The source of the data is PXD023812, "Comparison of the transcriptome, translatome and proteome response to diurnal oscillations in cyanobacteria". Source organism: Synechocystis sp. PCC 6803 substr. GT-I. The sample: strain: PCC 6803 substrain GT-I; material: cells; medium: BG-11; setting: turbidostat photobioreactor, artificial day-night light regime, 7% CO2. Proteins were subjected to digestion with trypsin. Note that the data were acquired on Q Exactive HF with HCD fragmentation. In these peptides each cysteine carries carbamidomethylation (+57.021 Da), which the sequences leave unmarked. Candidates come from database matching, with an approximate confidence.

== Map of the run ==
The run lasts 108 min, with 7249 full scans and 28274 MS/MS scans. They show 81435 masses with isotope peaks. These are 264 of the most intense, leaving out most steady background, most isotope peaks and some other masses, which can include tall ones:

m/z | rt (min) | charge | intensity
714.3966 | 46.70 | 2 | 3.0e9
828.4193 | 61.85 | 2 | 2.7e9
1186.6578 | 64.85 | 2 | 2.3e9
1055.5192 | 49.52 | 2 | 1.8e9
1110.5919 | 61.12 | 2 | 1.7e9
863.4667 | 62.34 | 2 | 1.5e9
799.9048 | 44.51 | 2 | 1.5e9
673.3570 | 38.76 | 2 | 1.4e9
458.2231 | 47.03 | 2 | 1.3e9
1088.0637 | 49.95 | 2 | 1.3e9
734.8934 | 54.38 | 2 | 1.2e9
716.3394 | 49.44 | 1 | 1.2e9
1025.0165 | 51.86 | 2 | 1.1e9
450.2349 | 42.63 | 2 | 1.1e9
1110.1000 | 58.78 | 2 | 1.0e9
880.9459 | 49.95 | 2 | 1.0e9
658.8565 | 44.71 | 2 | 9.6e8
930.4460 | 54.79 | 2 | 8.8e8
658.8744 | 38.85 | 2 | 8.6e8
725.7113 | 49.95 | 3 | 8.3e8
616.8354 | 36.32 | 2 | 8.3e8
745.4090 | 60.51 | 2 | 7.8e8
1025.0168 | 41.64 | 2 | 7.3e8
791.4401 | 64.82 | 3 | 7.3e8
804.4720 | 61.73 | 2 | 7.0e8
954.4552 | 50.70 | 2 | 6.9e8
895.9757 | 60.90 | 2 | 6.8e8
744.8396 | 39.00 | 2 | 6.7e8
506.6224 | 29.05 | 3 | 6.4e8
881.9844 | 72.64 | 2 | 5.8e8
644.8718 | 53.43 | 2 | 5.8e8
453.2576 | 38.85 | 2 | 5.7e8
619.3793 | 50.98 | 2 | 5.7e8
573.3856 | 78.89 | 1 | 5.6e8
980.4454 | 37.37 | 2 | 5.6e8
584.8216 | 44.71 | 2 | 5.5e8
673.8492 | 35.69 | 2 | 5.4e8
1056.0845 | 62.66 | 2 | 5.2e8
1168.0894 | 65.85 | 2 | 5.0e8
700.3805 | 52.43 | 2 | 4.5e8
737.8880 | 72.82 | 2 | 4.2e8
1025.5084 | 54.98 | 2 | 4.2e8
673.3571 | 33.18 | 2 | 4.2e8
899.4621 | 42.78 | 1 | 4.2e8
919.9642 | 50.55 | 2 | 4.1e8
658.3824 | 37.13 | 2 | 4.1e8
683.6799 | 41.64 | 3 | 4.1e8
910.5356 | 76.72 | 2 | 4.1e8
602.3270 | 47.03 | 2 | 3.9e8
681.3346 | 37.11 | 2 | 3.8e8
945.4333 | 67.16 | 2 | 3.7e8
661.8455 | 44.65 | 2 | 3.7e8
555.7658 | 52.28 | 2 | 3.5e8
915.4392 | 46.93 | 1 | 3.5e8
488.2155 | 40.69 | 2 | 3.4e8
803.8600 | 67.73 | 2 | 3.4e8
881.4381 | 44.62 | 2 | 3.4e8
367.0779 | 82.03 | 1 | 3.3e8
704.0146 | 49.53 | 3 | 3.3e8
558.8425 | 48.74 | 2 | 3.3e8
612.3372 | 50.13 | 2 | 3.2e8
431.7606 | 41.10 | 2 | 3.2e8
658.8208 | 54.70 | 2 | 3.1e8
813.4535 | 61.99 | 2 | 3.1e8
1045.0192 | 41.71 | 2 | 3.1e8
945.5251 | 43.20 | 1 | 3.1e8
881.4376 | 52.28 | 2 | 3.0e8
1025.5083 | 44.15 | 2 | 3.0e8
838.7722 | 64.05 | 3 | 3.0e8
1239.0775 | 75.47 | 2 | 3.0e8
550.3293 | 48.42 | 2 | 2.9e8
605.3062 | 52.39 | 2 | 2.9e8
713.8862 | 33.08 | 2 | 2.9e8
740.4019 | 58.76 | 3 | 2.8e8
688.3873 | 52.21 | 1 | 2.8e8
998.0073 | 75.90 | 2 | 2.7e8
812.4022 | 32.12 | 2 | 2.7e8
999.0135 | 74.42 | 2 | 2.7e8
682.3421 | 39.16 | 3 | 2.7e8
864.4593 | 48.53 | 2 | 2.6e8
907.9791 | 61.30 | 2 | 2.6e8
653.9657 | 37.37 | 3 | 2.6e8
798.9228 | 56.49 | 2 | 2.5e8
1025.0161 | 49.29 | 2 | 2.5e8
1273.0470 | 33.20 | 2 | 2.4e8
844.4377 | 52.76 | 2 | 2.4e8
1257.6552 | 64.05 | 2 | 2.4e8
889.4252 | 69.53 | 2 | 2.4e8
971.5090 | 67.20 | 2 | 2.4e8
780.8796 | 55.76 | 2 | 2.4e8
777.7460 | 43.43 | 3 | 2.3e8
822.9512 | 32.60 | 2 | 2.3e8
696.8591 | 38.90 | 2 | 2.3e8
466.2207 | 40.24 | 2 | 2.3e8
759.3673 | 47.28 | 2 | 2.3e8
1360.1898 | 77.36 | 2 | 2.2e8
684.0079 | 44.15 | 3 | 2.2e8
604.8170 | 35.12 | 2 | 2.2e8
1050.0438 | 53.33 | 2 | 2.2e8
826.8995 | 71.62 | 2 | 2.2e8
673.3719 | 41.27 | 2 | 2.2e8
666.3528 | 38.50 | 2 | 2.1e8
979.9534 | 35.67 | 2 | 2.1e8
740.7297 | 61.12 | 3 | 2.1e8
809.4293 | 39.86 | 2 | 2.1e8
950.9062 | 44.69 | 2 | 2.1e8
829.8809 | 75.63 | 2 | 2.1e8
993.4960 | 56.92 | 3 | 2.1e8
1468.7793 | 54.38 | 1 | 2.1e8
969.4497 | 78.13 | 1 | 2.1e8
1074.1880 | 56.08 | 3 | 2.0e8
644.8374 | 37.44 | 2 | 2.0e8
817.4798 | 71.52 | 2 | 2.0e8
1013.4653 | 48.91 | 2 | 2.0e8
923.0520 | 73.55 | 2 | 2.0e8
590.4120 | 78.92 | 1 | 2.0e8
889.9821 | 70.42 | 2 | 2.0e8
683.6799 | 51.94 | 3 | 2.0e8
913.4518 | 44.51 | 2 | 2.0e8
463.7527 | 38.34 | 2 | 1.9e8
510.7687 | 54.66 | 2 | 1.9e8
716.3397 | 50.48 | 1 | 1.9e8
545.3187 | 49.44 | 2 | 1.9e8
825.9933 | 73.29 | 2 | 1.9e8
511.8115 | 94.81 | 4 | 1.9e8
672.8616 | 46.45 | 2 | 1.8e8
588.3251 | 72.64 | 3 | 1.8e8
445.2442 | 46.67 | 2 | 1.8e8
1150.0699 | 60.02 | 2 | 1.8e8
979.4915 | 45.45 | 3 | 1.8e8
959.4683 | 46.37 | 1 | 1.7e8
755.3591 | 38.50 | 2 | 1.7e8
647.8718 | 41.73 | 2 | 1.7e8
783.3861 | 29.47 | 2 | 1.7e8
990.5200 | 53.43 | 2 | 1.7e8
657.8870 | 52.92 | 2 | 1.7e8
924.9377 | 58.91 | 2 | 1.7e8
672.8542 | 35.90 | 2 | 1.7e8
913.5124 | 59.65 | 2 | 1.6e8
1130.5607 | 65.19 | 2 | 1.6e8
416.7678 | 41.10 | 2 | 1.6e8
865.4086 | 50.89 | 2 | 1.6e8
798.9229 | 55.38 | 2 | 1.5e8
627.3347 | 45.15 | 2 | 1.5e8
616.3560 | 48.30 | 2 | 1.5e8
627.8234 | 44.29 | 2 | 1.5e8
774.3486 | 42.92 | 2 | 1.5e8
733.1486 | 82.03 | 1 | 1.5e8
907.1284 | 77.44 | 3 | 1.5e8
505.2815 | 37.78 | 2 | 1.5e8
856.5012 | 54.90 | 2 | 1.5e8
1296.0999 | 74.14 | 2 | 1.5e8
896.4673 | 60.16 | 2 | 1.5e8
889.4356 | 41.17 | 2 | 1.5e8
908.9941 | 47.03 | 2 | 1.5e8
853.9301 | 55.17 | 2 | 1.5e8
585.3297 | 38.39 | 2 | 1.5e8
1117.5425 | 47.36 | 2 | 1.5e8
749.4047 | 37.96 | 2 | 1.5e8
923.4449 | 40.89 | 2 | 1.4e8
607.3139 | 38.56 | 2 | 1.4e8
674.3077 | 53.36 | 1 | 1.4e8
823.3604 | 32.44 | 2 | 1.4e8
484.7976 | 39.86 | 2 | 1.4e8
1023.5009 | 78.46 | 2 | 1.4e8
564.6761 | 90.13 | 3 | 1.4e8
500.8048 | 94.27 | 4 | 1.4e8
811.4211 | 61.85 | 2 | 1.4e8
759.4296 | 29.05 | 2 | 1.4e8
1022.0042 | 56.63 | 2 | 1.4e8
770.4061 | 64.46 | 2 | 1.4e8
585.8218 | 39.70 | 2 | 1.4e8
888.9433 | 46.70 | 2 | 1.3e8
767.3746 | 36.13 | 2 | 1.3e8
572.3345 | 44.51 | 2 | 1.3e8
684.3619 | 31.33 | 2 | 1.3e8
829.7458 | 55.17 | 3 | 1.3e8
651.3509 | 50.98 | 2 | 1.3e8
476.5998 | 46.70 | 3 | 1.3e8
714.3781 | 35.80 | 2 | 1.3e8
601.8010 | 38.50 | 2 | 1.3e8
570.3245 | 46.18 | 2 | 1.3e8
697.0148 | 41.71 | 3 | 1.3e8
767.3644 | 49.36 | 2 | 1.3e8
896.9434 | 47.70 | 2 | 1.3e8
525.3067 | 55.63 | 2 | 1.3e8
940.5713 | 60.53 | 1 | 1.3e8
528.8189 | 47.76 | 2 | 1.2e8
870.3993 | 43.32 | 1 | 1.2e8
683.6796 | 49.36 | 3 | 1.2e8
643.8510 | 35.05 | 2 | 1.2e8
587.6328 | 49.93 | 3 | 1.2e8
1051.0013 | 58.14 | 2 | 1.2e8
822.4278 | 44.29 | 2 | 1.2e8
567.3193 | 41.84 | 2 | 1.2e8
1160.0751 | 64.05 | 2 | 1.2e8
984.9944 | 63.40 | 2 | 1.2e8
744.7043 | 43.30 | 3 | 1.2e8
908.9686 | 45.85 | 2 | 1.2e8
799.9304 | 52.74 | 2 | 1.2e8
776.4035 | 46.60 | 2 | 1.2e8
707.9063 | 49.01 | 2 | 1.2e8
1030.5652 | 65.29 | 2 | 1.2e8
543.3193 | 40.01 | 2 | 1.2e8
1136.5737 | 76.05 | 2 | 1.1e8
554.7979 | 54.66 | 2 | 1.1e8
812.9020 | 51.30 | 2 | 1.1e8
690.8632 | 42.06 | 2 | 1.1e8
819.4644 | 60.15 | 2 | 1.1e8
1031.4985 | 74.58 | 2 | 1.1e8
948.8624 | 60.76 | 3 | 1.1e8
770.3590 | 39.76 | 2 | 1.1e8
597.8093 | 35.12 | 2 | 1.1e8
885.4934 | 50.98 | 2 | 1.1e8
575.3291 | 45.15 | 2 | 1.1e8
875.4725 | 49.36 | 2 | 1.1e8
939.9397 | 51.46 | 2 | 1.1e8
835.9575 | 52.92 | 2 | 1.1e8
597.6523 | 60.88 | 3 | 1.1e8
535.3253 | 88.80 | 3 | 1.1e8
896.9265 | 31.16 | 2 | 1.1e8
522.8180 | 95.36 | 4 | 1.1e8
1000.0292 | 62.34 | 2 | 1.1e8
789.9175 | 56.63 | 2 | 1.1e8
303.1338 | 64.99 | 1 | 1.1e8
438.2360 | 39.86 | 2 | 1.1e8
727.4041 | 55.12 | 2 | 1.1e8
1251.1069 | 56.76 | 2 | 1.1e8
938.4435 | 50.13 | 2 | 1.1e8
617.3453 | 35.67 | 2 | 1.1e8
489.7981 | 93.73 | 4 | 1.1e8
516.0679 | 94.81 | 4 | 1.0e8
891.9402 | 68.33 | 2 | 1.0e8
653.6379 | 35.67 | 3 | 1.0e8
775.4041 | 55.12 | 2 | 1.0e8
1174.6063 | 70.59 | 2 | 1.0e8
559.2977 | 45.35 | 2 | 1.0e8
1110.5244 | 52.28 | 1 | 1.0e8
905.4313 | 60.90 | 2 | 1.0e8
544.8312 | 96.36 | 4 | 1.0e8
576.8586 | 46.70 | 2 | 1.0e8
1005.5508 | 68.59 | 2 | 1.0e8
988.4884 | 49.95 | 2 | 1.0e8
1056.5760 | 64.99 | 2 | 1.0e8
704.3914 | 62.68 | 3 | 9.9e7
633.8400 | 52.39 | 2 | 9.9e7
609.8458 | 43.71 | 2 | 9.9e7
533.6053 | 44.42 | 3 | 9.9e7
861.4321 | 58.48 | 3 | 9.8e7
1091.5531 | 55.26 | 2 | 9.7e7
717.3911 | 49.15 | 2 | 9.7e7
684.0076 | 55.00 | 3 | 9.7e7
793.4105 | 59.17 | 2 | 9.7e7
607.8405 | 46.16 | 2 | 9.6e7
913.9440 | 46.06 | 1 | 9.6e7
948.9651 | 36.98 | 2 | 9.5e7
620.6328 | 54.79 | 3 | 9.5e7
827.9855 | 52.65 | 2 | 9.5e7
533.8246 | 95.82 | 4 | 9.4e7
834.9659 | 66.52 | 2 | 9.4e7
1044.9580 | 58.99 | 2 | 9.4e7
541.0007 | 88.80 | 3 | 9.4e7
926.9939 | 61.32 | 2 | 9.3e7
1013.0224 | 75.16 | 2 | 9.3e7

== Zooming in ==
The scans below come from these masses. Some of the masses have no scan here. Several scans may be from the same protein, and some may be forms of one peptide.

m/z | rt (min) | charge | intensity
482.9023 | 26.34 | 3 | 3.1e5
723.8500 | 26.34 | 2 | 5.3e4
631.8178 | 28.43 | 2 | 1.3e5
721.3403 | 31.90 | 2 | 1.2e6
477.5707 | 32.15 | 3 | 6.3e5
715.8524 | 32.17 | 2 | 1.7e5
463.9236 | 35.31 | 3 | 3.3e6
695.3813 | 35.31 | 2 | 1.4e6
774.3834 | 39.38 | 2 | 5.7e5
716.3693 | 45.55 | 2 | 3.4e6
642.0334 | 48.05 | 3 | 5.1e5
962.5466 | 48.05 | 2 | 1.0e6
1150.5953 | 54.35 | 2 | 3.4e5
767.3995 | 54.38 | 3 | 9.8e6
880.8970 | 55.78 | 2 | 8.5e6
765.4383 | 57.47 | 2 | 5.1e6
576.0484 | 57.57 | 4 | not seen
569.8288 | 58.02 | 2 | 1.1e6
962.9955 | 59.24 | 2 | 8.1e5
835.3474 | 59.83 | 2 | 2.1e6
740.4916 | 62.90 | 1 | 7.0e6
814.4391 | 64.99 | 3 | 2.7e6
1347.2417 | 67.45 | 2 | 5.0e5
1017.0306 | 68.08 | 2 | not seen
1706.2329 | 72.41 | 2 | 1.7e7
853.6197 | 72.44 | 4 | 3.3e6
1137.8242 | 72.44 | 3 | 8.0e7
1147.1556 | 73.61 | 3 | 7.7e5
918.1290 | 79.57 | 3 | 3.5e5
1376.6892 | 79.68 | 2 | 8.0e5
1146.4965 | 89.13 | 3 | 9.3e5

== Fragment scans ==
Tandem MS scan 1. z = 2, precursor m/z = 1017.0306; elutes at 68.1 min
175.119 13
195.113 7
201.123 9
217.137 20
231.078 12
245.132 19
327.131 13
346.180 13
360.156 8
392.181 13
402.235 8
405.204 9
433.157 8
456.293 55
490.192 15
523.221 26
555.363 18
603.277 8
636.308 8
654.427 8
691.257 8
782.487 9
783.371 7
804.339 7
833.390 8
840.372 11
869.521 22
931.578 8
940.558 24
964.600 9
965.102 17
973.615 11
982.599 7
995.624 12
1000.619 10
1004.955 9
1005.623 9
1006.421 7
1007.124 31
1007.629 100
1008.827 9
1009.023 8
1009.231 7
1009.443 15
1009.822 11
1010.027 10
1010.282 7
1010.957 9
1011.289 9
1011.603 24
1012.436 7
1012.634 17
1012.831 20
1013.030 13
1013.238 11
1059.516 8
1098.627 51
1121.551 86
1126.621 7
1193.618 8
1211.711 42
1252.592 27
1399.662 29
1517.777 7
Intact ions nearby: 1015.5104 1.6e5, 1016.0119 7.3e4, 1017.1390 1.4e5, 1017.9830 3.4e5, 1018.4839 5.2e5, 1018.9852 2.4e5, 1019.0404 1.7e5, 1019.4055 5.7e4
Annotation:
y1 175.119
b3-H2O 360.156
internal TTDD 433.157
y4 456.293
y5 555.363
y6 654.427
b6-H2O 691.257
y7 782.487
b7-H2O 804.339
y8 869.521
y9 940.558
y10 1011.603
y11 1098.627
y12 1211.711
Peptide: EFTTDDILSAASQVVPLAR
P(correct): 0.99
Likely co-fragmented peptide: MIYDIFMPALSSTMTEGK/2 at m/z 1017.98, with b2 245.132, b4 523.221, b5 636.308, b6 783.371, y8 840.372, y11 1121.551, y12 1252.592, y13 1399.662

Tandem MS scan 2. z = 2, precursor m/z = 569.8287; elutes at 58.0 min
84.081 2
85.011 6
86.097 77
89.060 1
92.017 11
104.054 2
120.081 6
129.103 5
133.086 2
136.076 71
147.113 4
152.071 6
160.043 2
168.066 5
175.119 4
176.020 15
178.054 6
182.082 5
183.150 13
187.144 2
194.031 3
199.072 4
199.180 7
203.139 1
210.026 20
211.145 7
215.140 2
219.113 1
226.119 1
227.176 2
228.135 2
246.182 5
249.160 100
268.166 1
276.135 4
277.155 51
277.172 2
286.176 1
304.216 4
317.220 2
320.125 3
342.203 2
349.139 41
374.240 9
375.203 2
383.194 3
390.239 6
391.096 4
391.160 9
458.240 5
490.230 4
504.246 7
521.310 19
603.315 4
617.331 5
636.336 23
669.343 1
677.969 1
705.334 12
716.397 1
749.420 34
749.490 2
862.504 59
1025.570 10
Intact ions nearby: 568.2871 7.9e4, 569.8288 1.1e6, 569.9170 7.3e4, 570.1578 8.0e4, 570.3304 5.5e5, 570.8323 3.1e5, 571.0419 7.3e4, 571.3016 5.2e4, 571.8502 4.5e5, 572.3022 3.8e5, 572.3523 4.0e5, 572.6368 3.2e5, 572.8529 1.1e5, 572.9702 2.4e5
Annotation:
K-NH3 immonium 84.081
L/I immonium 86.097
F immonium 120.081
y1-H2O 129.103
Y immonium 136.076
y1 147.113
internal LL-CO 199.180
internal LL 227.176
internal GAV 228.135
y2 246.182
a2 249.160
internal FGA 276.135
b2 277.155
y3 317.220
internal DFG 320.125
internal LLD 342.203
y4 374.240
internal FGAV 375.203
b3 390.239
internal DFGA 391.160
y5 521.310
y6 636.336
y7 749.420
y8 862.504
y9 1025.570
Peptide: LYLLDFGAVK
P(correct): 0.99

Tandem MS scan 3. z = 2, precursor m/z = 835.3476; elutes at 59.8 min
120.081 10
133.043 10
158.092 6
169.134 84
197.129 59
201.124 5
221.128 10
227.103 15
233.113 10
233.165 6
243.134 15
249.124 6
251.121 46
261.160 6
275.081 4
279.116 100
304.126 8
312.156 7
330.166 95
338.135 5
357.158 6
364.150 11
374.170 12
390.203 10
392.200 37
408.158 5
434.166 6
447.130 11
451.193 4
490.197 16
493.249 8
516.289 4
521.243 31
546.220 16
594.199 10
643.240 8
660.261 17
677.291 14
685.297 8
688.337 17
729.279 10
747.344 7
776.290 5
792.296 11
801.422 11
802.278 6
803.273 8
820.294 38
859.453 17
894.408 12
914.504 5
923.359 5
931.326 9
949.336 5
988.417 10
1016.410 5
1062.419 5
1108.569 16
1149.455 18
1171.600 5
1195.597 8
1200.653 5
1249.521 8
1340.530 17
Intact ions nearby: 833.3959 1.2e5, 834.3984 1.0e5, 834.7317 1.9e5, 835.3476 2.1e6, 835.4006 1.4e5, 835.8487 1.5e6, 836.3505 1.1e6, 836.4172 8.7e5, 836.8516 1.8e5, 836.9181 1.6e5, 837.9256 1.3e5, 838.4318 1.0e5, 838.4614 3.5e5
Annotation:
F immonium 120.081
C(cam) immonium 133.043
internal PV-CO 169.134
internal PV 197.129
internal EP 227.103
y2 233.113
internal FI-CO 233.165
internal IE 243.134
a2 251.121
internal FI 261.160
internal NC 275.081
b2 279.116
y3-H2O 312.156
y3 330.166
internal CPV 357.158
internal PEF 374.170
internal FIE 390.203
b3 392.200
internal FGDN 434.166
internal GDNC 447.130
y4 490.197
a4 493.249
b4 521.243
internal PEFGD 546.220
internal PEFGDN 660.261
b6 747.344
y7 776.290
b7 894.408
y8 923.359
y10 1149.455
b11 1340.530
Peptide: MFIEPEFGDNCPVD
P(correct): 0.99

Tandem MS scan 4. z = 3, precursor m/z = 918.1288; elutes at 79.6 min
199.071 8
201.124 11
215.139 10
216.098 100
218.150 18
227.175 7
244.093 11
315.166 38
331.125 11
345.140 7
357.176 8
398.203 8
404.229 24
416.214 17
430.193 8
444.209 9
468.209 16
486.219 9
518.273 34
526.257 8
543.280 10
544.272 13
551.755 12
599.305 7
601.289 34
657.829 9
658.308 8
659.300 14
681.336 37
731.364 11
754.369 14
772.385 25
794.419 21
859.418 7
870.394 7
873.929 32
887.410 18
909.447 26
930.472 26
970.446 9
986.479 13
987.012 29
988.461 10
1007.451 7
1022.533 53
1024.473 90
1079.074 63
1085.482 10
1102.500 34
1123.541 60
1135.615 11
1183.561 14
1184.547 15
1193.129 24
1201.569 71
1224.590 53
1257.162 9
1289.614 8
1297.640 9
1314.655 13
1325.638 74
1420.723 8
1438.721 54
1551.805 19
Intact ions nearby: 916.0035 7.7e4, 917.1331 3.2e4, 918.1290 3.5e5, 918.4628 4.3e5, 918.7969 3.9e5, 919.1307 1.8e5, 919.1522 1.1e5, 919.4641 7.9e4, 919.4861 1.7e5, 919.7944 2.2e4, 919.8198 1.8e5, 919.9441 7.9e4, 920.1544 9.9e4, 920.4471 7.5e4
Annotation:
b2-NH3 199.071
y2-NH3 201.124
internal LT 215.139
b2 216.098
y2 218.150
internal IL 227.175
internal QD 244.093
b3 315.166
internal SEN 331.125
internal TQD 345.140
internal QDL 357.176
b4-H2O 398.203
y3 404.229
b4 416.214
internal SENV 430.193
internal VTQD 444.209
y4 518.273
b5-H2O 526.257
b5 544.272
b6 659.300
y5 681.336
b7-H2O 754.369
b7 772.385
y6 794.419
b8 859.418
y7 909.447
b9-H2O 970.446
b9 988.461
y8-NH3 1007.451
y8 1024.473
b10-NH3 1085.482
b10 1102.500
y9 1123.541
b11-H2O 1183.561
b11-NH3 1184.547
b11 1201.569
y10 1224.590
b12 1314.655
y11 1325.638
y12-H2O 1420.723
y12 1438.721
y13 1551.805
Peptide: SQVTQDLSENVILTTVDDLYNWAK
P(correct): 0.99

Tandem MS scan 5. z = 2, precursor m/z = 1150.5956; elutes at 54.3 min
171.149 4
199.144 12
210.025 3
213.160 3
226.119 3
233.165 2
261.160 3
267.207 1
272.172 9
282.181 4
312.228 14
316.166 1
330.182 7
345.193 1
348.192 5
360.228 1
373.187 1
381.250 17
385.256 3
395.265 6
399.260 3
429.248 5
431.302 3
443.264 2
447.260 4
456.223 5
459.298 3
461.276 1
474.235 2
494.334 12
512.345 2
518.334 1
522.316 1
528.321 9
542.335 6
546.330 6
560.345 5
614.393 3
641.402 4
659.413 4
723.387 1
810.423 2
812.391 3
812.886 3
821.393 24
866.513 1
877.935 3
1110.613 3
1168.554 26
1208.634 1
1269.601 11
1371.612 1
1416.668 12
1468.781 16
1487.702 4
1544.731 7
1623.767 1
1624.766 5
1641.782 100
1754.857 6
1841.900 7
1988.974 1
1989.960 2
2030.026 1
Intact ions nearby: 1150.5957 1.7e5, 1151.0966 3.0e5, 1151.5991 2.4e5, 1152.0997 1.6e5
Annotation:
a2 171.149
b2 199.144
internal VL 213.160
internal PGA 226.119
internal LF-CO 233.165
internal LF 261.160
y2 272.172
b3 312.228
internal LFS-H2O 330.182
internal LFS 348.192
internal VLF 360.228
internal PGAF 373.187
y3 385.256
a4 431.302
internal VLFS 447.260
b4 459.298
internal LFSL 461.276
internal PGAFT 474.235
a5 518.334
y4 522.316
b5-H2O 528.321
b5 546.330
b6-H2O 641.402
b6 659.413
y6 723.387
y7 810.423
y15-H2O 2+ 812.391
y15-NH3 2+ 812.886
y15 2+ 821.393
b9-H2O 866.513
y16 2+ 877.935
y10 1168.554
y11 1269.601
y12 1416.668
y13 1487.702
y14 1544.731
y15-H2O 1623.767
y15-NH3 1624.766
y15 1641.782
y16 1754.857
y17 1841.900
y18 1988.974
Peptide: VVLFSLPGAFTPTCSSNHLPR
P(correct): 0.99

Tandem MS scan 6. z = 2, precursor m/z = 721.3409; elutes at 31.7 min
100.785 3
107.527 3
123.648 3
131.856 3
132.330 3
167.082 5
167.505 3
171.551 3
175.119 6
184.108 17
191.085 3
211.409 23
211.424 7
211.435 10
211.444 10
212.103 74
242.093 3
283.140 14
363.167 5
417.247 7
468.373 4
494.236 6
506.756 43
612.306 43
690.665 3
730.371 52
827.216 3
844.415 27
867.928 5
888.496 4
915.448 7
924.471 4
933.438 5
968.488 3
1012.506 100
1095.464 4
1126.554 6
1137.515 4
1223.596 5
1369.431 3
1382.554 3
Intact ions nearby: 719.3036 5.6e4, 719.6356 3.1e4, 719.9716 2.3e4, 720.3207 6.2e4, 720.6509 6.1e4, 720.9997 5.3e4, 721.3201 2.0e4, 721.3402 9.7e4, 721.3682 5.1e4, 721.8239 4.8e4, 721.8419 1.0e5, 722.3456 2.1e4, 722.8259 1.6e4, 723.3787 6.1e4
Annotation:
y1 175.119
internal PN-CO 184.108
a2 191.085
internal PN 212.103
internal NPA 283.140
y3 417.247
internal PNPAN 494.236
y9 2+ 506.756
y11 2+ 612.306
y6 730.371
y7 844.415
y8 915.448
y9 1012.506
y10 1126.554
y11 1223.596
Peptide: MSPNPANPTDLER
P(correct): 0.99

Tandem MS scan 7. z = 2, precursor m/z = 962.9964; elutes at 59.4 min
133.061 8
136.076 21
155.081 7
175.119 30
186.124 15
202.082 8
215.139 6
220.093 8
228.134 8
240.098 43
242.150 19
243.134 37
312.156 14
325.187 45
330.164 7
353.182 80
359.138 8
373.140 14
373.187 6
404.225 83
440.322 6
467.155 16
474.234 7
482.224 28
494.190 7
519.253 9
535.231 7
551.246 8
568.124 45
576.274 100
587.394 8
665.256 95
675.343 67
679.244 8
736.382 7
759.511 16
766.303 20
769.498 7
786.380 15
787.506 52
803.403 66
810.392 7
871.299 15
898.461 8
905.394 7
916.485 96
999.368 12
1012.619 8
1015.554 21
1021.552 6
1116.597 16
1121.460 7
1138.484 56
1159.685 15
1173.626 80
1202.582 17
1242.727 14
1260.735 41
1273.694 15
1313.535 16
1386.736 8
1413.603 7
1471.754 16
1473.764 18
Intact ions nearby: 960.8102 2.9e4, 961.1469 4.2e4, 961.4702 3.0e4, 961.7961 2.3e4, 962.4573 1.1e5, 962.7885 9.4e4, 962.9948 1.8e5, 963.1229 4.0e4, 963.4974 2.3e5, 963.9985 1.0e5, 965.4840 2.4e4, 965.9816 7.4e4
Annotation:
y1 133.061
y2-H2O 202.082
y2 220.093
internal PTC 359.138
internal PGAF 373.187
b4 440.322
y4 467.155
internal PGAFT 474.234
b5 587.394
y6 665.256
a7 759.511
y7 766.303
b7-H2O 769.498
b7 787.506
b10 1012.619
y11-NH3 1121.460
y11 1138.484
b11 1159.685
b12-H2O 1242.727
b12 1260.735
Peptide: KVVLFSLPGAFTPTCSSN
P(correct): 0.99

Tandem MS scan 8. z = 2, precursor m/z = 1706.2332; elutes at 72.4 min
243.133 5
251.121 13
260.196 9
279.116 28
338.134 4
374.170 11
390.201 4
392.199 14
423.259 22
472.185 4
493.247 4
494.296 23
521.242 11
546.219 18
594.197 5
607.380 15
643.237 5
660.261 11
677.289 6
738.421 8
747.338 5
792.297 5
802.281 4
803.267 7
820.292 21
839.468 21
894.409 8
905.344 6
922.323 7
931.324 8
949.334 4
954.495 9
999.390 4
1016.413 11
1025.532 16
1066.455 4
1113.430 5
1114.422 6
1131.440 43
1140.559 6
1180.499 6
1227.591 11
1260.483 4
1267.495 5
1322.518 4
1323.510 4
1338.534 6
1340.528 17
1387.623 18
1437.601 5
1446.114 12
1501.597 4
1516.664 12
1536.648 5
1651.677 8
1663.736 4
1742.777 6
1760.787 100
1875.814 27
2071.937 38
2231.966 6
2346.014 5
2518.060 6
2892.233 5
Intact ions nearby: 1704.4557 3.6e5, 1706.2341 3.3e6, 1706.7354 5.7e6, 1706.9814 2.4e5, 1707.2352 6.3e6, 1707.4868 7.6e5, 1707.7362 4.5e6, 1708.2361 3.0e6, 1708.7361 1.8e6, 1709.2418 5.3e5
Compared with scan 3, the neutral mass is about 1741.77 Da heavier. Recurring here: that scan's b2, b3, b4, b6, b7 and b11. Moved by the same mass: scan 3's y3 to 2071.937 (y18 here), y4 to 2231.966 (y19 here), y7 to 2518.060 (y22 here).
Annotation:
internal IE 243.133
a2 251.121
y2 260.196
b2 279.116
internal PEF 374.170
internal FIE 390.201
b3 392.199
y3 423.259
internal CPVD 472.185
a4 493.247
y4 494.296
b4 521.242
internal PEFGD 546.219
y5 607.380
internal PEFGDN 660.261
y6 738.421
b6 747.338
y7 839.468
b7 894.409
y8 954.495
y9 1025.532
b9 1066.455
y10 1140.559
b10 1180.499
y11 1227.591
b11-H2O 1322.518
b11-NH3 1323.510
b11 1340.528
y12 1387.623
y25 2+ 1446.114
y13 1516.664
b13 1536.648
b14 1651.677
y14 1663.736
y15-H2O 1742.777
y15 1760.787
y16 1875.814
y18 2071.937
y19 2231.966
y20 2346.014
y22 2518.060
Peptide: MFIEPEFGDNCPVDPFECSDADTMLAYLK
P(correct): 0.99

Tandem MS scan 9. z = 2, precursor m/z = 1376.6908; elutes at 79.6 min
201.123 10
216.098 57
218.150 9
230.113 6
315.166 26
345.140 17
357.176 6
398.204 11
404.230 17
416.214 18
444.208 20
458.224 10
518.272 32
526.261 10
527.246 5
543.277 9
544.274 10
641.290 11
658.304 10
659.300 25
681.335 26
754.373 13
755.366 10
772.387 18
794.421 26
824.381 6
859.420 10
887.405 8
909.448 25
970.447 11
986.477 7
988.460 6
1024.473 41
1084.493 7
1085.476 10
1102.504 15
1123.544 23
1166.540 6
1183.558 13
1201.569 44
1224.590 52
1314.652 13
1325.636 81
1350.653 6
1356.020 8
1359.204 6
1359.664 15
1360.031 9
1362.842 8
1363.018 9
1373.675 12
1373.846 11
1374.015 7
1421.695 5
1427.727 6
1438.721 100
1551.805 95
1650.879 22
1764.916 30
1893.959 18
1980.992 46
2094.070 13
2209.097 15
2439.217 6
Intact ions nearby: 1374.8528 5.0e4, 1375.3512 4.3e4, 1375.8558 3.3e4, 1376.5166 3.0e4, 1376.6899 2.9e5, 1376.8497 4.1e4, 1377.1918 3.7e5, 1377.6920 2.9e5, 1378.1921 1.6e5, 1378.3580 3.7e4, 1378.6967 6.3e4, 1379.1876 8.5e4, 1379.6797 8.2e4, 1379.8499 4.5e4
Same neutral mass as scan 4, in a different charge state and at about the same time. The peaks in common include that scan's y6, y7, y8, y9, y10, y11, y12 and y13.
Annotation:
y2-NH3 201.123
b2 216.098
y2 218.150
internal TQ 230.113
b3 315.166
internal TQD 345.140
internal QDL 357.176
b4-H2O 398.204
y3 404.230
b4 416.214
internal VTQD 444.208
internal TQDL 458.224
y4 518.272
b5-H2O 526.261
b5-NH3 527.246
b5 544.274
b6-H2O 641.290
b6 659.300
y5 681.335
b7-H2O 754.373
b7 772.387
y6 794.421
b8 859.420
y7 909.448
b9-H2O 970.447
b9 988.460
y8 1024.473
b10-H2O 1084.493
b10-NH3 1085.476
b10 1102.504
y9 1123.544
b11-H2O 1183.558
b11 1201.569
y10 1224.590
b12 1314.652
y11 1325.636
y12-NH3 1421.695
b13 1427.727
y12 1438.721
y13 1551.805
y14 1650.879
y15 1764.916
y16 1893.959
y17 1980.992
y18 2094.070
y19 2209.097
Peptide: SQVTQDLSENVILTTVDDLYNWAK
P(correct): 0.99

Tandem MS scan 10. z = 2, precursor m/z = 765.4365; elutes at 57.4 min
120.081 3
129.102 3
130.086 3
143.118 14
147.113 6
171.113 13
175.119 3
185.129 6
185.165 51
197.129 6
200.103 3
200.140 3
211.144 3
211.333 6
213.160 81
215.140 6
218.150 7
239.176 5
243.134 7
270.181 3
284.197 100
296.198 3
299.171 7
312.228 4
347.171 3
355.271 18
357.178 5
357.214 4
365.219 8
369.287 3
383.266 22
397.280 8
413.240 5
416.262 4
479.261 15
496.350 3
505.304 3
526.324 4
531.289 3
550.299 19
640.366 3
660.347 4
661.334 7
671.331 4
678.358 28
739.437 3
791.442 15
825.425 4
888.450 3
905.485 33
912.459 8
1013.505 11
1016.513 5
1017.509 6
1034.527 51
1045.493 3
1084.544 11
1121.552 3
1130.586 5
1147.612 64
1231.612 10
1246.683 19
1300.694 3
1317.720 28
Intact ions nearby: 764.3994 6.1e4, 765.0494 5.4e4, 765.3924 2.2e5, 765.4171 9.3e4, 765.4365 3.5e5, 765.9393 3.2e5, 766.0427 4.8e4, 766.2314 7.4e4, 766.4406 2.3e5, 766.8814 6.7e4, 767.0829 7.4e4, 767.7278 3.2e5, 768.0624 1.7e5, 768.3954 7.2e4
Annotation:
F immonium 120.081
y1-H2O 129.102
y1-NH3 130.086
internal AV-CO 143.118
y1 147.113
internal AV 171.113
internal LA 185.129
a2 185.165
internal QA 200.103
y2-H2O 200.140
b2 213.160
internal LE-CO 215.140
y2 218.150
internal LE 243.134
b3 284.197
a4 355.271
internal LEN 357.178
y3 365.219
b4 383.266
internal LAVL 397.280
internal AVLE 413.240
y4 479.261
b5 496.350
y5 550.299
y6-NH3 661.334
y6 678.358
b7 739.437
y7 791.442
y8 905.485
y9-H2O 1016.513
y9-NH3 1017.509
y9 1034.527
y10-NH3 1130.586
y10 1147.612
y11 1246.683
y12-NH3 1300.694
y12 1317.720
Peptide: VLAVLENIQANFAK
P(correct): 0.90

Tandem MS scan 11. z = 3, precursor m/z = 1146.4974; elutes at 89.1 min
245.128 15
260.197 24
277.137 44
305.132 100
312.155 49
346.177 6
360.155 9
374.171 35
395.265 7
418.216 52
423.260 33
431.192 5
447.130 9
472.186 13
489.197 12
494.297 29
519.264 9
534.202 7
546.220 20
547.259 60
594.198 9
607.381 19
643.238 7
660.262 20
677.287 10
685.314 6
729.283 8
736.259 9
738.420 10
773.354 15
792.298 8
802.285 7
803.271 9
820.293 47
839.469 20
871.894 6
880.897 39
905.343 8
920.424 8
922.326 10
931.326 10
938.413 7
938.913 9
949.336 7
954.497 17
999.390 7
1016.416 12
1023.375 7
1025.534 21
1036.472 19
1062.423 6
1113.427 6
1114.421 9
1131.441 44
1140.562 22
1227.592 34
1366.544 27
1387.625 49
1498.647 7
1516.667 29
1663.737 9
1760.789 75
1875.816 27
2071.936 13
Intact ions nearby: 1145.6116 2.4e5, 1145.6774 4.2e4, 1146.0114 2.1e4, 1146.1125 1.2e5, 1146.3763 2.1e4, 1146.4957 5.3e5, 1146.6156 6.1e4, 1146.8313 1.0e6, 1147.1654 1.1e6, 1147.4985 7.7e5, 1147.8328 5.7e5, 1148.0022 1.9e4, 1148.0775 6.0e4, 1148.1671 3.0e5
Compared with scan 8, the neutral mass is about 26.02 Da heavier. Shared peaks include that scan's y10, y11, y12, y13, y14, y15, y16 and y18. Shifted by that mass: that scan's b2 to 305.132, b3 to 418.216, b4 to 547.259, b6 to 773.354, b7 to 920.424.
Annotation:
internal PF 245.128
y2 260.197
a2 277.137
b2 305.132
internal PVD 312.155
internal TML 346.177
internal DPF 360.155
internal PEF 374.171
b3 418.216
y3 423.260
internal PEFG 431.192
internal GDNC 447.130
internal CPVD 472.186
internal DPFE 489.197
y4 494.297
a4 519.264
internal PFEC 534.202
internal PEFGD 546.220
b4 547.259
y5 607.381
internal PEFGDN 660.262
y12-H2O 2+ 685.314
internal PFECSD 736.259
y6 738.420
b6 773.354
y7 839.469
y15-H2O 2+ 871.894
y15 2+ 880.897
b7 920.424
y16 2+ 938.413
y16 2+ M+1 938.913
y8 954.497
y9 1025.534
y18 2+ 1036.472
y10 1140.562
y11 1227.592
b11 1366.544
y12 1387.625
y13-H2O 1498.647
y13 1516.667
y14 1663.737
y15 1760.789
y16 1875.816
y18 2071.936
Peptide: (+26)-MFIEPEFGDNCPVDPFECSDADTMLAYLK
P(correct): 0.90

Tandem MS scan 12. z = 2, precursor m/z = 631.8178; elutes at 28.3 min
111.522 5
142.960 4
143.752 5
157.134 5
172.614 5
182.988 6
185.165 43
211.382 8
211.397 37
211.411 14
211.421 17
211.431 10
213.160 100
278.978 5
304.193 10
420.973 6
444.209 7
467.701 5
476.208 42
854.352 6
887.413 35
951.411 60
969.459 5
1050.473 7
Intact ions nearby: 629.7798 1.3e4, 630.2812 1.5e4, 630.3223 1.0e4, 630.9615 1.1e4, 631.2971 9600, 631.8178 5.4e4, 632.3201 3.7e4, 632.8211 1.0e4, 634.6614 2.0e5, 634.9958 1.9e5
Annotation:
a2 185.165
b2 213.160
y8-CH4SO 2+ 444.209
y8 2+ 476.208
y7 854.352
y8-CH4SO 887.413
y8 951.411
y9 1050.473
Peptide: VLVPTM(ox)DNETK
P(correct): 0.90

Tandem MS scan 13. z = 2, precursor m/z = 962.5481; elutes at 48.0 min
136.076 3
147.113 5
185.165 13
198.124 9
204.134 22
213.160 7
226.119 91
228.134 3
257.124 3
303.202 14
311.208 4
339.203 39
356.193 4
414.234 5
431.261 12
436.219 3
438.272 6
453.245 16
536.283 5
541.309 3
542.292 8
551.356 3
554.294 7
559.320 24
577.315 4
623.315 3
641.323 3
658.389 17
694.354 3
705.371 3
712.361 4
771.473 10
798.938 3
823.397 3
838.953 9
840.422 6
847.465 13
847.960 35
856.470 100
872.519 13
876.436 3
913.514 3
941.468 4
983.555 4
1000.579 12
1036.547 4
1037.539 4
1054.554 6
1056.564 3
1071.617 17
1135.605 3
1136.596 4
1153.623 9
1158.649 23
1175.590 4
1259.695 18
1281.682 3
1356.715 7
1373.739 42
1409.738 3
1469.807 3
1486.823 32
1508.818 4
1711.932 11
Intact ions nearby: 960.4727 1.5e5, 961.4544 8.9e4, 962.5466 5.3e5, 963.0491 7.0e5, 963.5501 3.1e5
Annotation:
y1 147.113
a2 185.165
internal PQ-CO 198.124
y2 204.134
b2 213.160
internal PQ 226.119
internal IN 228.134
internal QQ 257.124
y3 303.202
internal IPQ 339.203
internal QIN 356.193
y4-NH3 414.234
y4 431.261
b4 438.272
internal PQIN 453.245
y5-NH3 542.292
b5 551.356
internal PQINT 554.294
y5 559.320
internal PQINTS 641.323
y6 658.389
y7 771.473
y15-H2O 2+ 798.938
y16-H2O 2+ 847.465
y16-NH3 2+ 847.960
y16 2+ 856.470
y8 872.519
y9-NH3 983.555
y9 1000.579
y10 1071.617
b11-H2O 1135.605
b11-NH3 1136.596
b11 1153.623
y11 1158.649
y12 1259.695
y13-NH3 1356.715
y13 1373.739
y14-NH3 1469.807
y14 1486.823
y16 1711.932
Peptide: VIPQINTSAQTLVQQVGK
P(correct): 0.99

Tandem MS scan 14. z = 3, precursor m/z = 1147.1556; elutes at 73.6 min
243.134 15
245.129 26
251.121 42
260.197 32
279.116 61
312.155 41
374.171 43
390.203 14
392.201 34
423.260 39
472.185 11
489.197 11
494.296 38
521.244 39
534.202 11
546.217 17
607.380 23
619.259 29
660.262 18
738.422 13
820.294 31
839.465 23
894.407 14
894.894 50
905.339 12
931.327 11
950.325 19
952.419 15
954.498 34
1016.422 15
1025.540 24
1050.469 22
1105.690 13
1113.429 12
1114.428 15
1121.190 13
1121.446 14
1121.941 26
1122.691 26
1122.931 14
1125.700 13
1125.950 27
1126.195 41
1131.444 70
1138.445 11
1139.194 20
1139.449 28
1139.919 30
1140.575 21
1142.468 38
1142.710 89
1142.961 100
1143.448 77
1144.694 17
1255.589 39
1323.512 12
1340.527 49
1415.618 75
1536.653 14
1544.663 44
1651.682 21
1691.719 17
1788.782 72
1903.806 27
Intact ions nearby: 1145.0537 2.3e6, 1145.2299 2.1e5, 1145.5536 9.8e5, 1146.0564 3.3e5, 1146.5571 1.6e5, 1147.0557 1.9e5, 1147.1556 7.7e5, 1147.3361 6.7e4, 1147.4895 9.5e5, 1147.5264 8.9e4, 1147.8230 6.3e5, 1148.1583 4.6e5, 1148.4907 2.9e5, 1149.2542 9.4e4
Against scan 8, the neutral mass is about 27.99 Da heavier. Shared peaks include that scan's y2, y3, y4, y5, y6, y7, y8 and y9. Shifted by that mass: scan 8's y11 to 1255.589, y12 to 1415.618, y13 to 1544.663, y14 to 1691.719, y15 to 1788.782.
Annotation:
internal IE 243.134
internal PF 245.129
a2 251.121
y2 260.197
b2 279.116
internal PVD 312.155
internal PEF 374.171
internal FIE 390.203
b3 392.201
y3 423.260
internal CPVD 472.185
internal DPFE 489.197
y4 494.296
b4 521.244
internal PFEC 534.202
internal PEFGD 546.217
y5 607.380
internal PEFGDN 660.262
y6 738.422
y7 839.465
b7 894.407
y15 2+ 894.894
y8 954.498
y9 1025.540
y18 2+ 1050.469
y11 1255.589
b11-NH3 1323.512
b11 1340.527
y12 1415.618
b13 1536.653
y13 1544.663
b14 1651.682
y14 1691.719
y15 1788.782
y16 1903.806
Peptide: MFIEPEFGDNCPVDPFECS(fo)DADTMLAYLK
P(correct): 0.90

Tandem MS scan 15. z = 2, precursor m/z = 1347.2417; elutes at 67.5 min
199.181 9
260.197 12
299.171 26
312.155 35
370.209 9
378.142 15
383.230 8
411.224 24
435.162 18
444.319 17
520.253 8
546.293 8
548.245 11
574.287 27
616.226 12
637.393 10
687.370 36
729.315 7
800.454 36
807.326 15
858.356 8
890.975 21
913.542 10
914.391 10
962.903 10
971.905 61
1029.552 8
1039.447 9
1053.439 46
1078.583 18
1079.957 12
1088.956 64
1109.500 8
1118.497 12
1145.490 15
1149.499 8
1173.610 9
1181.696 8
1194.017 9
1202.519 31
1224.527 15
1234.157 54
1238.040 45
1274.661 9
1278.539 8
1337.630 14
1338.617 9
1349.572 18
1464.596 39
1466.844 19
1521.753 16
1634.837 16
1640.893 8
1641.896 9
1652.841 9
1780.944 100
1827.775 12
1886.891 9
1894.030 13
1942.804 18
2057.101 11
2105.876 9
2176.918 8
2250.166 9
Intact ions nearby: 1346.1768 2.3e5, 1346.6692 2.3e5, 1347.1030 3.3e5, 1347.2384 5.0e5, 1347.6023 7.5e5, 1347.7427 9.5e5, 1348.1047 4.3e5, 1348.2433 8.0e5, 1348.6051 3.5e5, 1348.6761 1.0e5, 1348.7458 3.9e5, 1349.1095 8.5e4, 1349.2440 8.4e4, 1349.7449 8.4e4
Annotation:
a2 199.181
y2 260.197
internal PVD 312.155
internal PVDV 411.224
y4 444.319
internal PVDVY 574.287
b6 637.393
internal PVDVYI 687.370
b7 800.454
y16 2+ 890.975
b8 913.542
y19 2+ 1078.583
y22 2+ 1234.157
y13 1466.844
y16 1780.944
y17 1894.030
y18 2057.101
b20 2250.166
Peptide: LIPVDVYIPGCPPRPEAIFDAIIK
P(correct): 0.90

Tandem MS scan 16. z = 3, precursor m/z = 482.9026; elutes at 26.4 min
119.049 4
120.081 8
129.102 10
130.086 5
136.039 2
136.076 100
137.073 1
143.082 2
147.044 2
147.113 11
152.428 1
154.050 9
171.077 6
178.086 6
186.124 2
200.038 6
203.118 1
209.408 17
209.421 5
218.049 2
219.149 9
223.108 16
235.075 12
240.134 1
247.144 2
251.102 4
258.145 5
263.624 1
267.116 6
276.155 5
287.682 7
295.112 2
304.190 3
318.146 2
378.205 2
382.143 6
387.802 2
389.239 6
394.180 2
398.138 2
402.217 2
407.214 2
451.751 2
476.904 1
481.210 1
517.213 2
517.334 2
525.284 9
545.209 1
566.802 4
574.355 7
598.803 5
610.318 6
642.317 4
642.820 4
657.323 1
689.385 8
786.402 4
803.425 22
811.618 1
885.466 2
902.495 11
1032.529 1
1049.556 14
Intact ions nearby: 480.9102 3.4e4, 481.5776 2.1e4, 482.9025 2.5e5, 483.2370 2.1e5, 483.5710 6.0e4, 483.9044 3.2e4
Annotation:
F immonium 120.081
y1-H2O 129.102
y1-NH3 130.086
Y immonium 136.076
y1 147.113
internal GK 186.124
internal FV-CO 219.149
a2 223.108
internal SM(ox) 235.075
internal FV 247.144
b2 251.102
y2-H2O 258.145
internal M(ox)F-CO 267.116
y2 276.155
y5 2+ 287.682
internal M(ox)F 295.112
internal SM(ox)F 382.143
y3 389.239
internal M(ox)FV 394.180
b3 398.138
y7 2+ 402.217
y8 2+ 451.751
parent-H2O 3+ 476.904
b4-CH4SO 481.210
a4 517.213
y4 517.334
y9 2+ 525.284
b4 545.209
y10-CH4SO 2+ 566.802
y5 574.355
y10 2+ 598.803
y11-CH4SO 2+ 610.318
y11 2+ 642.317
y11 2+ M+1 642.820
y6 689.385
y7-NH3 786.402
y7 803.425
y8-NH3 885.466
y8 902.495
y9-NH3 1032.529
y9 1049.556
Peptide: YSM(ox)FVNDGKIEK
P(correct): 0.99

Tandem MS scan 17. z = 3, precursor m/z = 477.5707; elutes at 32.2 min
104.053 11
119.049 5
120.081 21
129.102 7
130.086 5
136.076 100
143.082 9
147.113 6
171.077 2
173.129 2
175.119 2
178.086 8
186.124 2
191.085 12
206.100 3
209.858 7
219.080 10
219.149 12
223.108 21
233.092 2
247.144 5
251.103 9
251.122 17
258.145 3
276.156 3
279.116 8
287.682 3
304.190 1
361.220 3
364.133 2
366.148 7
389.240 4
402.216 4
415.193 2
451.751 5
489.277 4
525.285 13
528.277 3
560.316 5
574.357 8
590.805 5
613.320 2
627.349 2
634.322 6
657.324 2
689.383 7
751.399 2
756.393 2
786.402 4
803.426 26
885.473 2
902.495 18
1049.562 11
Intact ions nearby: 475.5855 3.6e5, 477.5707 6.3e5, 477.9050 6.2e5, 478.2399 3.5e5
Against scan 16, the neutral mass is about 16.00 Da lighter. The peaks in common include that scan's y5 2+, y6, y7, y7 2+, y8, y8 2+, y9 and y9 2+. Moved by the same mass, divided by the ion's charge: that scan's y10 2+ to 590.805, y11 2+ to 634.322.
Annotation:
M immonium 104.053
F immonium 120.081
y1-H2O 129.102
y1-NH3 130.086
Y immonium 136.076
y1 147.113
internal GK 186.124
internal SM-CO 191.085
internal SM 219.080
internal FV-CO 219.149
a2 223.108
b2-H2O 233.092
internal FV 247.144
b2 251.103
internal MF-CO 251.122
y2-H2O 258.145
y2 276.156
internal MF 279.116
y5 2+ 287.682
b3-H2O 364.133
internal SMF 366.148
y3 389.240
y7 2+ 402.216
internal NDGK 415.193
y8 2+ 451.751
y9 2+ 525.285
y5 574.357
y10 2+ 590.805
y11 2+ 634.322
y6 689.383
y7-NH3 786.402
y7 803.426
y8-NH3 885.473
y8 902.495
y9 1049.562
Peptide: YSMFVNDGKIEK
P(correct): 0.99

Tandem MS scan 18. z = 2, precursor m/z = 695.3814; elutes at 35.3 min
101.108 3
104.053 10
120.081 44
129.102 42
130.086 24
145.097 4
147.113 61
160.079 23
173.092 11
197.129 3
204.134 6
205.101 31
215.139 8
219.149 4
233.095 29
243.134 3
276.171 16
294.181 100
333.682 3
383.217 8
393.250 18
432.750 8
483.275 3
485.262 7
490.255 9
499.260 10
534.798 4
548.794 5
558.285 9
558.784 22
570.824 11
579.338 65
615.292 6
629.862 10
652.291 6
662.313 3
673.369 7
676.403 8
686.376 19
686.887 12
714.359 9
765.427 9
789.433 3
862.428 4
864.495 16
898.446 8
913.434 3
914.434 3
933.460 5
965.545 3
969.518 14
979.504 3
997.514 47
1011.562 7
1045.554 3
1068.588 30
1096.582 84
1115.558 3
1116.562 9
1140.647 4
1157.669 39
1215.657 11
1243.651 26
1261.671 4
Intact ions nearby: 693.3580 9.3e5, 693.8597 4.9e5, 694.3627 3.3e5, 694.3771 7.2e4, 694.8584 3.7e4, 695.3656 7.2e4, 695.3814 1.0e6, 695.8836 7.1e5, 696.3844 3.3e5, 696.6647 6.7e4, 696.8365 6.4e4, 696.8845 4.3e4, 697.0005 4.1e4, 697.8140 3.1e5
Annotation:
K immonium 101.108
M immonium 104.053
F immonium 120.081
y1-H2O 129.102
y1-NH3 130.086
y1 147.113
internal VP 197.129
a2 205.101
b2 233.095
y2-H2O 276.171
y2 294.181
y3 393.250
b9-H2O 2+ 490.255
b9 2+ 499.260
b10 2+ 548.794
y10-NH3 2+ 570.824
y10 2+ 579.338
b5 615.292
y11 2+ 629.862
y6 676.403
parent-H2O 2+ 686.376
b6 714.359
b8 898.446
a9 969.518
b9-H2O 979.504
b9 997.514
a10 1068.588
b10 1096.582
y10-NH3 1140.647
y10 1157.669
a11 1215.657
b11 1243.651
Peptide: MTPERVPSVVFK
P(correct): 0.99

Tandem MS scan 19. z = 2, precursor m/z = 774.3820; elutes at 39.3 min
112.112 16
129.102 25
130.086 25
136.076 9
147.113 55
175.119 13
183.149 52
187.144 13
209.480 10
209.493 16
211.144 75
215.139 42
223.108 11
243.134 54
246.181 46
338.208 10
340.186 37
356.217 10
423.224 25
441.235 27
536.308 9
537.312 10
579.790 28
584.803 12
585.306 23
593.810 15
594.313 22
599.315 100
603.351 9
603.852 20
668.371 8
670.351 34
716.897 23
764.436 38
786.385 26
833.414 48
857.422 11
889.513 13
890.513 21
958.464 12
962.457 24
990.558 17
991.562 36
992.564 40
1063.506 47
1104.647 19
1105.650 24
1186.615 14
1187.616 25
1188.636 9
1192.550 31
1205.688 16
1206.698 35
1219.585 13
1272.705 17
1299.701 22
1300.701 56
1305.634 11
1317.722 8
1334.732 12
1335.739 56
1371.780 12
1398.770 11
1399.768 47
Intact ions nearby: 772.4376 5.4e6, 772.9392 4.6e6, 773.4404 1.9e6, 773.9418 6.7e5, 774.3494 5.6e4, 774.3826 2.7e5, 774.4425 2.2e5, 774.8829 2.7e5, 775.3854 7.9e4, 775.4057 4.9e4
Annotation:
Y immonium 136.076
y1 175.119
a2 215.139
b2 243.134
b3-H2O 338.208
b3 356.217
y5 599.315
y6 670.351
y7 833.414
y8 962.457
y9 1063.506
y10 1192.550
y11 1305.634
Peptide: ELLETEYAPPTER
P(correct): 0.99

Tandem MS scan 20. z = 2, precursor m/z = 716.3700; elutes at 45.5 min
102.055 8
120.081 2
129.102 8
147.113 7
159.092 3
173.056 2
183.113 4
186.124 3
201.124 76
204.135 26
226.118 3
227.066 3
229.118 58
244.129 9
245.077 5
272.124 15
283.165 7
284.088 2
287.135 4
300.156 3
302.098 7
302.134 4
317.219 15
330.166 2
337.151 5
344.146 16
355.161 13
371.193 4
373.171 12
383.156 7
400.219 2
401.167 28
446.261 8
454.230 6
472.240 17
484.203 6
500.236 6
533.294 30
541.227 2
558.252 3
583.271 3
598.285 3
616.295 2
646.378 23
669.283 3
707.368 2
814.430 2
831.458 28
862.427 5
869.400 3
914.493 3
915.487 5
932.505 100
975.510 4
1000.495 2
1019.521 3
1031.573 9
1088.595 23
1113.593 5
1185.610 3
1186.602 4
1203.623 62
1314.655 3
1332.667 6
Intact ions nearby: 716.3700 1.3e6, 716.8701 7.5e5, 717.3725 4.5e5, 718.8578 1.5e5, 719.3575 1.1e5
Annotation:
E immonium 102.055
y1-H2O 129.102
y1 147.113
internal DG 173.056
y2-H2O 186.124
a2 201.124
y2 204.135
internal ED-H2O 227.066
b2 229.118
internal ED 245.077
internal DGV 272.124
internal EDG-H2O 284.088
internal TNA 287.135
internal ELG 300.156
internal EDG 302.098
y3 317.219
internal LSE 330.166
b3 344.146
a4 373.171
b4-H2O 383.156
internal TNAL 400.219
b4 401.167
y4 446.261
a5 472.240
b5 500.236
y5 533.294
b6-H2O 583.271
y6 646.378
parent-H2O 2+ 707.368
y8-NH3 814.430
y8 831.458
y9-H2O 914.493
y9-NH3 915.487
y9 932.505
y10 1031.573
y11 1088.595
y12-H2O 1185.610
y12-NH3 1186.602
y12 1203.623
y13-H2O 1314.655
y13 1332.667
Peptide: VEDGVTNALSELGK
P(correct): 0.99

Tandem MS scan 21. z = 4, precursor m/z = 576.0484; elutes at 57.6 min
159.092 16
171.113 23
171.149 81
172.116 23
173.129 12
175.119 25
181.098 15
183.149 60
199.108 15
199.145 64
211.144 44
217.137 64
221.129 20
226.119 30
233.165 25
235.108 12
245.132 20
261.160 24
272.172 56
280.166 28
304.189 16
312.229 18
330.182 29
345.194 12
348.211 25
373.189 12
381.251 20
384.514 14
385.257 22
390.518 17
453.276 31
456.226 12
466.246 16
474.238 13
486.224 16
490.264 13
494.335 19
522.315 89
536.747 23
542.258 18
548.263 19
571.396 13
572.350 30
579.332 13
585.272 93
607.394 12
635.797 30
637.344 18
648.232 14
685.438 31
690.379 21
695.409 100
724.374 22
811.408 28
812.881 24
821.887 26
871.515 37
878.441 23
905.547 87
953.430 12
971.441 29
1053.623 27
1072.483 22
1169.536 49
Relative to scan 5, the neutral mass is about 0.99 Da heavier. The peaks in common include scan 5's b2, b3, y2, y3 and y4. Moved by the same mass, divided by the ion's charge: scan 5's y6 to 724.374, y7 to 811.408, y10 to 1169.536, y15 2+ to 821.887.
Annotation:
internal TP-CO 171.113
a2 171.149
y1 175.119
internal TP-H2O 181.098
internal LP-CO 183.149
internal TP 199.108
b2 199.145
internal LP 211.144
internal PGA 226.119
internal LF-CO 233.165
internal FS 235.108
internal LF 261.160
y2 272.172
b3 312.229
internal PGAF 373.189
y3 385.257
y10 3+ 390.518
internal PGAFT 474.238
y8 2+ 486.224
y4 522.315
y9 2+ 536.747
y15 3+ 548.263
y10 2+ 585.272
y11 2+ 635.797
y5 637.344
internal PTCSSN(deam) 648.232
y6 724.374
y7 811.408
y15-H2O 2+ 812.881
y15 2+ 821.887
y8-H2O 953.430
y8 971.441
y9 1072.483
y10 1169.536
Peptide: VVLFSLPGAFTPTCSSN(deam)HLPR
P(correct): 0.99

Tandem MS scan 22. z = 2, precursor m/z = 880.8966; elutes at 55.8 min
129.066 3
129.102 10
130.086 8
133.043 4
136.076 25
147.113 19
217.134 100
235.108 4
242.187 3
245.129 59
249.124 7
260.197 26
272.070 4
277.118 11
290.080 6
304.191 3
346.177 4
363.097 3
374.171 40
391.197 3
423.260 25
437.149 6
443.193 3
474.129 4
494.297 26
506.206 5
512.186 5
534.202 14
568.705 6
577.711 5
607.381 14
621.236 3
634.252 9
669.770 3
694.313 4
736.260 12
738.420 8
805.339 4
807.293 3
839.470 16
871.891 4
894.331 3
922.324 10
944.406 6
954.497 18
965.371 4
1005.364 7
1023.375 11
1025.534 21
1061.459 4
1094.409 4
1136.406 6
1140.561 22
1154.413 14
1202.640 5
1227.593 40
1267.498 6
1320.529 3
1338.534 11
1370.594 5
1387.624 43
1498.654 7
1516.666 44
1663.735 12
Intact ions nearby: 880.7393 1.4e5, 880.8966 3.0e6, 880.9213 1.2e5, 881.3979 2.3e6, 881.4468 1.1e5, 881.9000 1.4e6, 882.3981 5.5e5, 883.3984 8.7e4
Relative to scan 8, the neutral mass is about 1650.67 Da lighter. Shared peaks include scan 8's y7, y8, y9, y10, y11, y12, y13 and y14.
Annotation:
y1-H2O 129.102
y1-NH3 130.086
C(cam) immonium 133.043
Y immonium 136.076
y1 147.113
a2 217.134
internal AY 235.108
y2-H2O 242.187
b2 245.129
internal FE-CO 249.124
y2 260.197
internal EC-H2O 272.070
internal FE 277.118
internal EC 290.080
a3 346.177
internal CSD 363.097
b3 374.171
y3 423.260
internal FEC 437.149
y4 494.297
a4 506.206
b4 534.202
y5 607.381
b5 621.236
y12 2+ 694.313
b6 736.260
y6 738.420
b7 807.293
y7 839.470
parent-H2O 2+ 871.891
a8 894.331
b8 922.324
y8 954.497
b9-H2O 1005.364
b9 1023.375
y9 1025.534
b10-H2O 1136.406
y10 1140.561
b10 1154.413
y11 1227.593
b11 1267.498
b12-H2O 1320.529
b12 1338.534
y12-NH3 1370.594
y12 1387.624
y13-H2O 1498.654
y13 1516.666
y14 1663.735
Peptide: PFECSDADTMLAYLK
P(correct): 0.99

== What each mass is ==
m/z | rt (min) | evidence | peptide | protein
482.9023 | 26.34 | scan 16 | YSM(ox)FVNDGKIEK | sll1621
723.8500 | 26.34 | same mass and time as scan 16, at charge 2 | YSM(ox)FVNDGKIEK | sll1621
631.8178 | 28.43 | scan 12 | VLVPTM(ox)DNETK | Sll0606 protein (Q55723)
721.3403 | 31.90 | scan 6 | MSPNPANPTDLER | ndhK1
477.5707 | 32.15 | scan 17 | YSMFVNDGKIEK | sll1621
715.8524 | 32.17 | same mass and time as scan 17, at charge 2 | YSMFVNDGKIEK | sll1621
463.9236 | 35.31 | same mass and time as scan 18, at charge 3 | MTPERVPSVVFK | sll1621
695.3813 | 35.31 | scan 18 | MTPERVPSVVFK | sll1621
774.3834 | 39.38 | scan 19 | ELLETEYAPPTER | dacA
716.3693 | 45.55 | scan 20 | VEDGVTNALSELGK | sll1769
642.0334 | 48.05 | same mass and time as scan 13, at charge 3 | VIPQINTSAQTLVQQVGK | Sll0606 protein (Q55723)
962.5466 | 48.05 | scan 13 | VIPQINTSAQTLVQQVGK | Sll0606 protein (Q55723)
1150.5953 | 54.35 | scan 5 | VVLFSLPGAFTPTCSSNHLPR | sll1621
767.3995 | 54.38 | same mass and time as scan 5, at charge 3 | VVLFSLPGAFTPTCSSNHLPR | sll1621
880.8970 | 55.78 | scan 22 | PFECSDADTMLAYLK | sll1621
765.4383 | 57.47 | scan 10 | VLAVLENIQANFAK | -
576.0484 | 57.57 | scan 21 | VVLFSLPGAFTPTCSSN(deam)HLPR | sll1621
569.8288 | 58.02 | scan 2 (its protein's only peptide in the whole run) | LYLLDFGAVK | spkF (rests on one peptide)
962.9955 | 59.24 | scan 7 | KVVLFSLPGAFTPTCSSN | sll1621
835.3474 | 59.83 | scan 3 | MFIEPEFGDNCPVD | sll1621
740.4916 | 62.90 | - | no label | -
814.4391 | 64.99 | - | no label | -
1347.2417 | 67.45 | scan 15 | LIPVDVYIPGCPPRPEAIFDAIIK | ndhK1
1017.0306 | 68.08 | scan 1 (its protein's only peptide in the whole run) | EFTTDDILSAASQVVPLAR | ycf46 (rests on one peptide)
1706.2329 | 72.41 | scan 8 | MFIEPEFGDNCPVDPFECSDADTMLAYLK | sll1621
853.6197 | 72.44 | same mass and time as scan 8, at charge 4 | MFIEPEFGDNCPVDPFECSDADTMLAYLK | sll1621
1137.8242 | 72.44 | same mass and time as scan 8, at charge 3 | MFIEPEFGDNCPVDPFECSDADTMLAYLK | sll1621
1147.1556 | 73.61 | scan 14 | MFIEPEFGDNCPVDPFECS(fo)DADTMLAYLK | sll1621
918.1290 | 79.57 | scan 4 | SQVTQDLSENVILTTVDDLYNWAK | ndhK1
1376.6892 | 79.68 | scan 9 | SQVTQDLSENVILTTVDDLYNWAK | ndhK1
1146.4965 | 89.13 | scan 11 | (+26)-MFIEPEFGDNCPVDPFECSDADTMLAYLK | sll1621

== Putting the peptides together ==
- Scans 3, 5, 7, 8, 11, 14, 16, 17, 18, 21 and 22: 7 peptides of Peroxiredoxin sll1621 (sll1621, P73728). These scans cover residues 1-12, 41-62 and 133-173 of its 189 residues.
- Scans 4, 6, 9 and 15: 3 peptides of NAD(P)H-quinone oxidoreductase subunit K 1 (ndhK1, P19050). These scans cover residues 1-13, 26-49 and 148-171 of its 248 residues.
- Scans 12 and 13: 2 peptides of Sll0606 protein (sll0606, Q55723). These scans cover residues 73-83 and 243-260 of its 476 residues.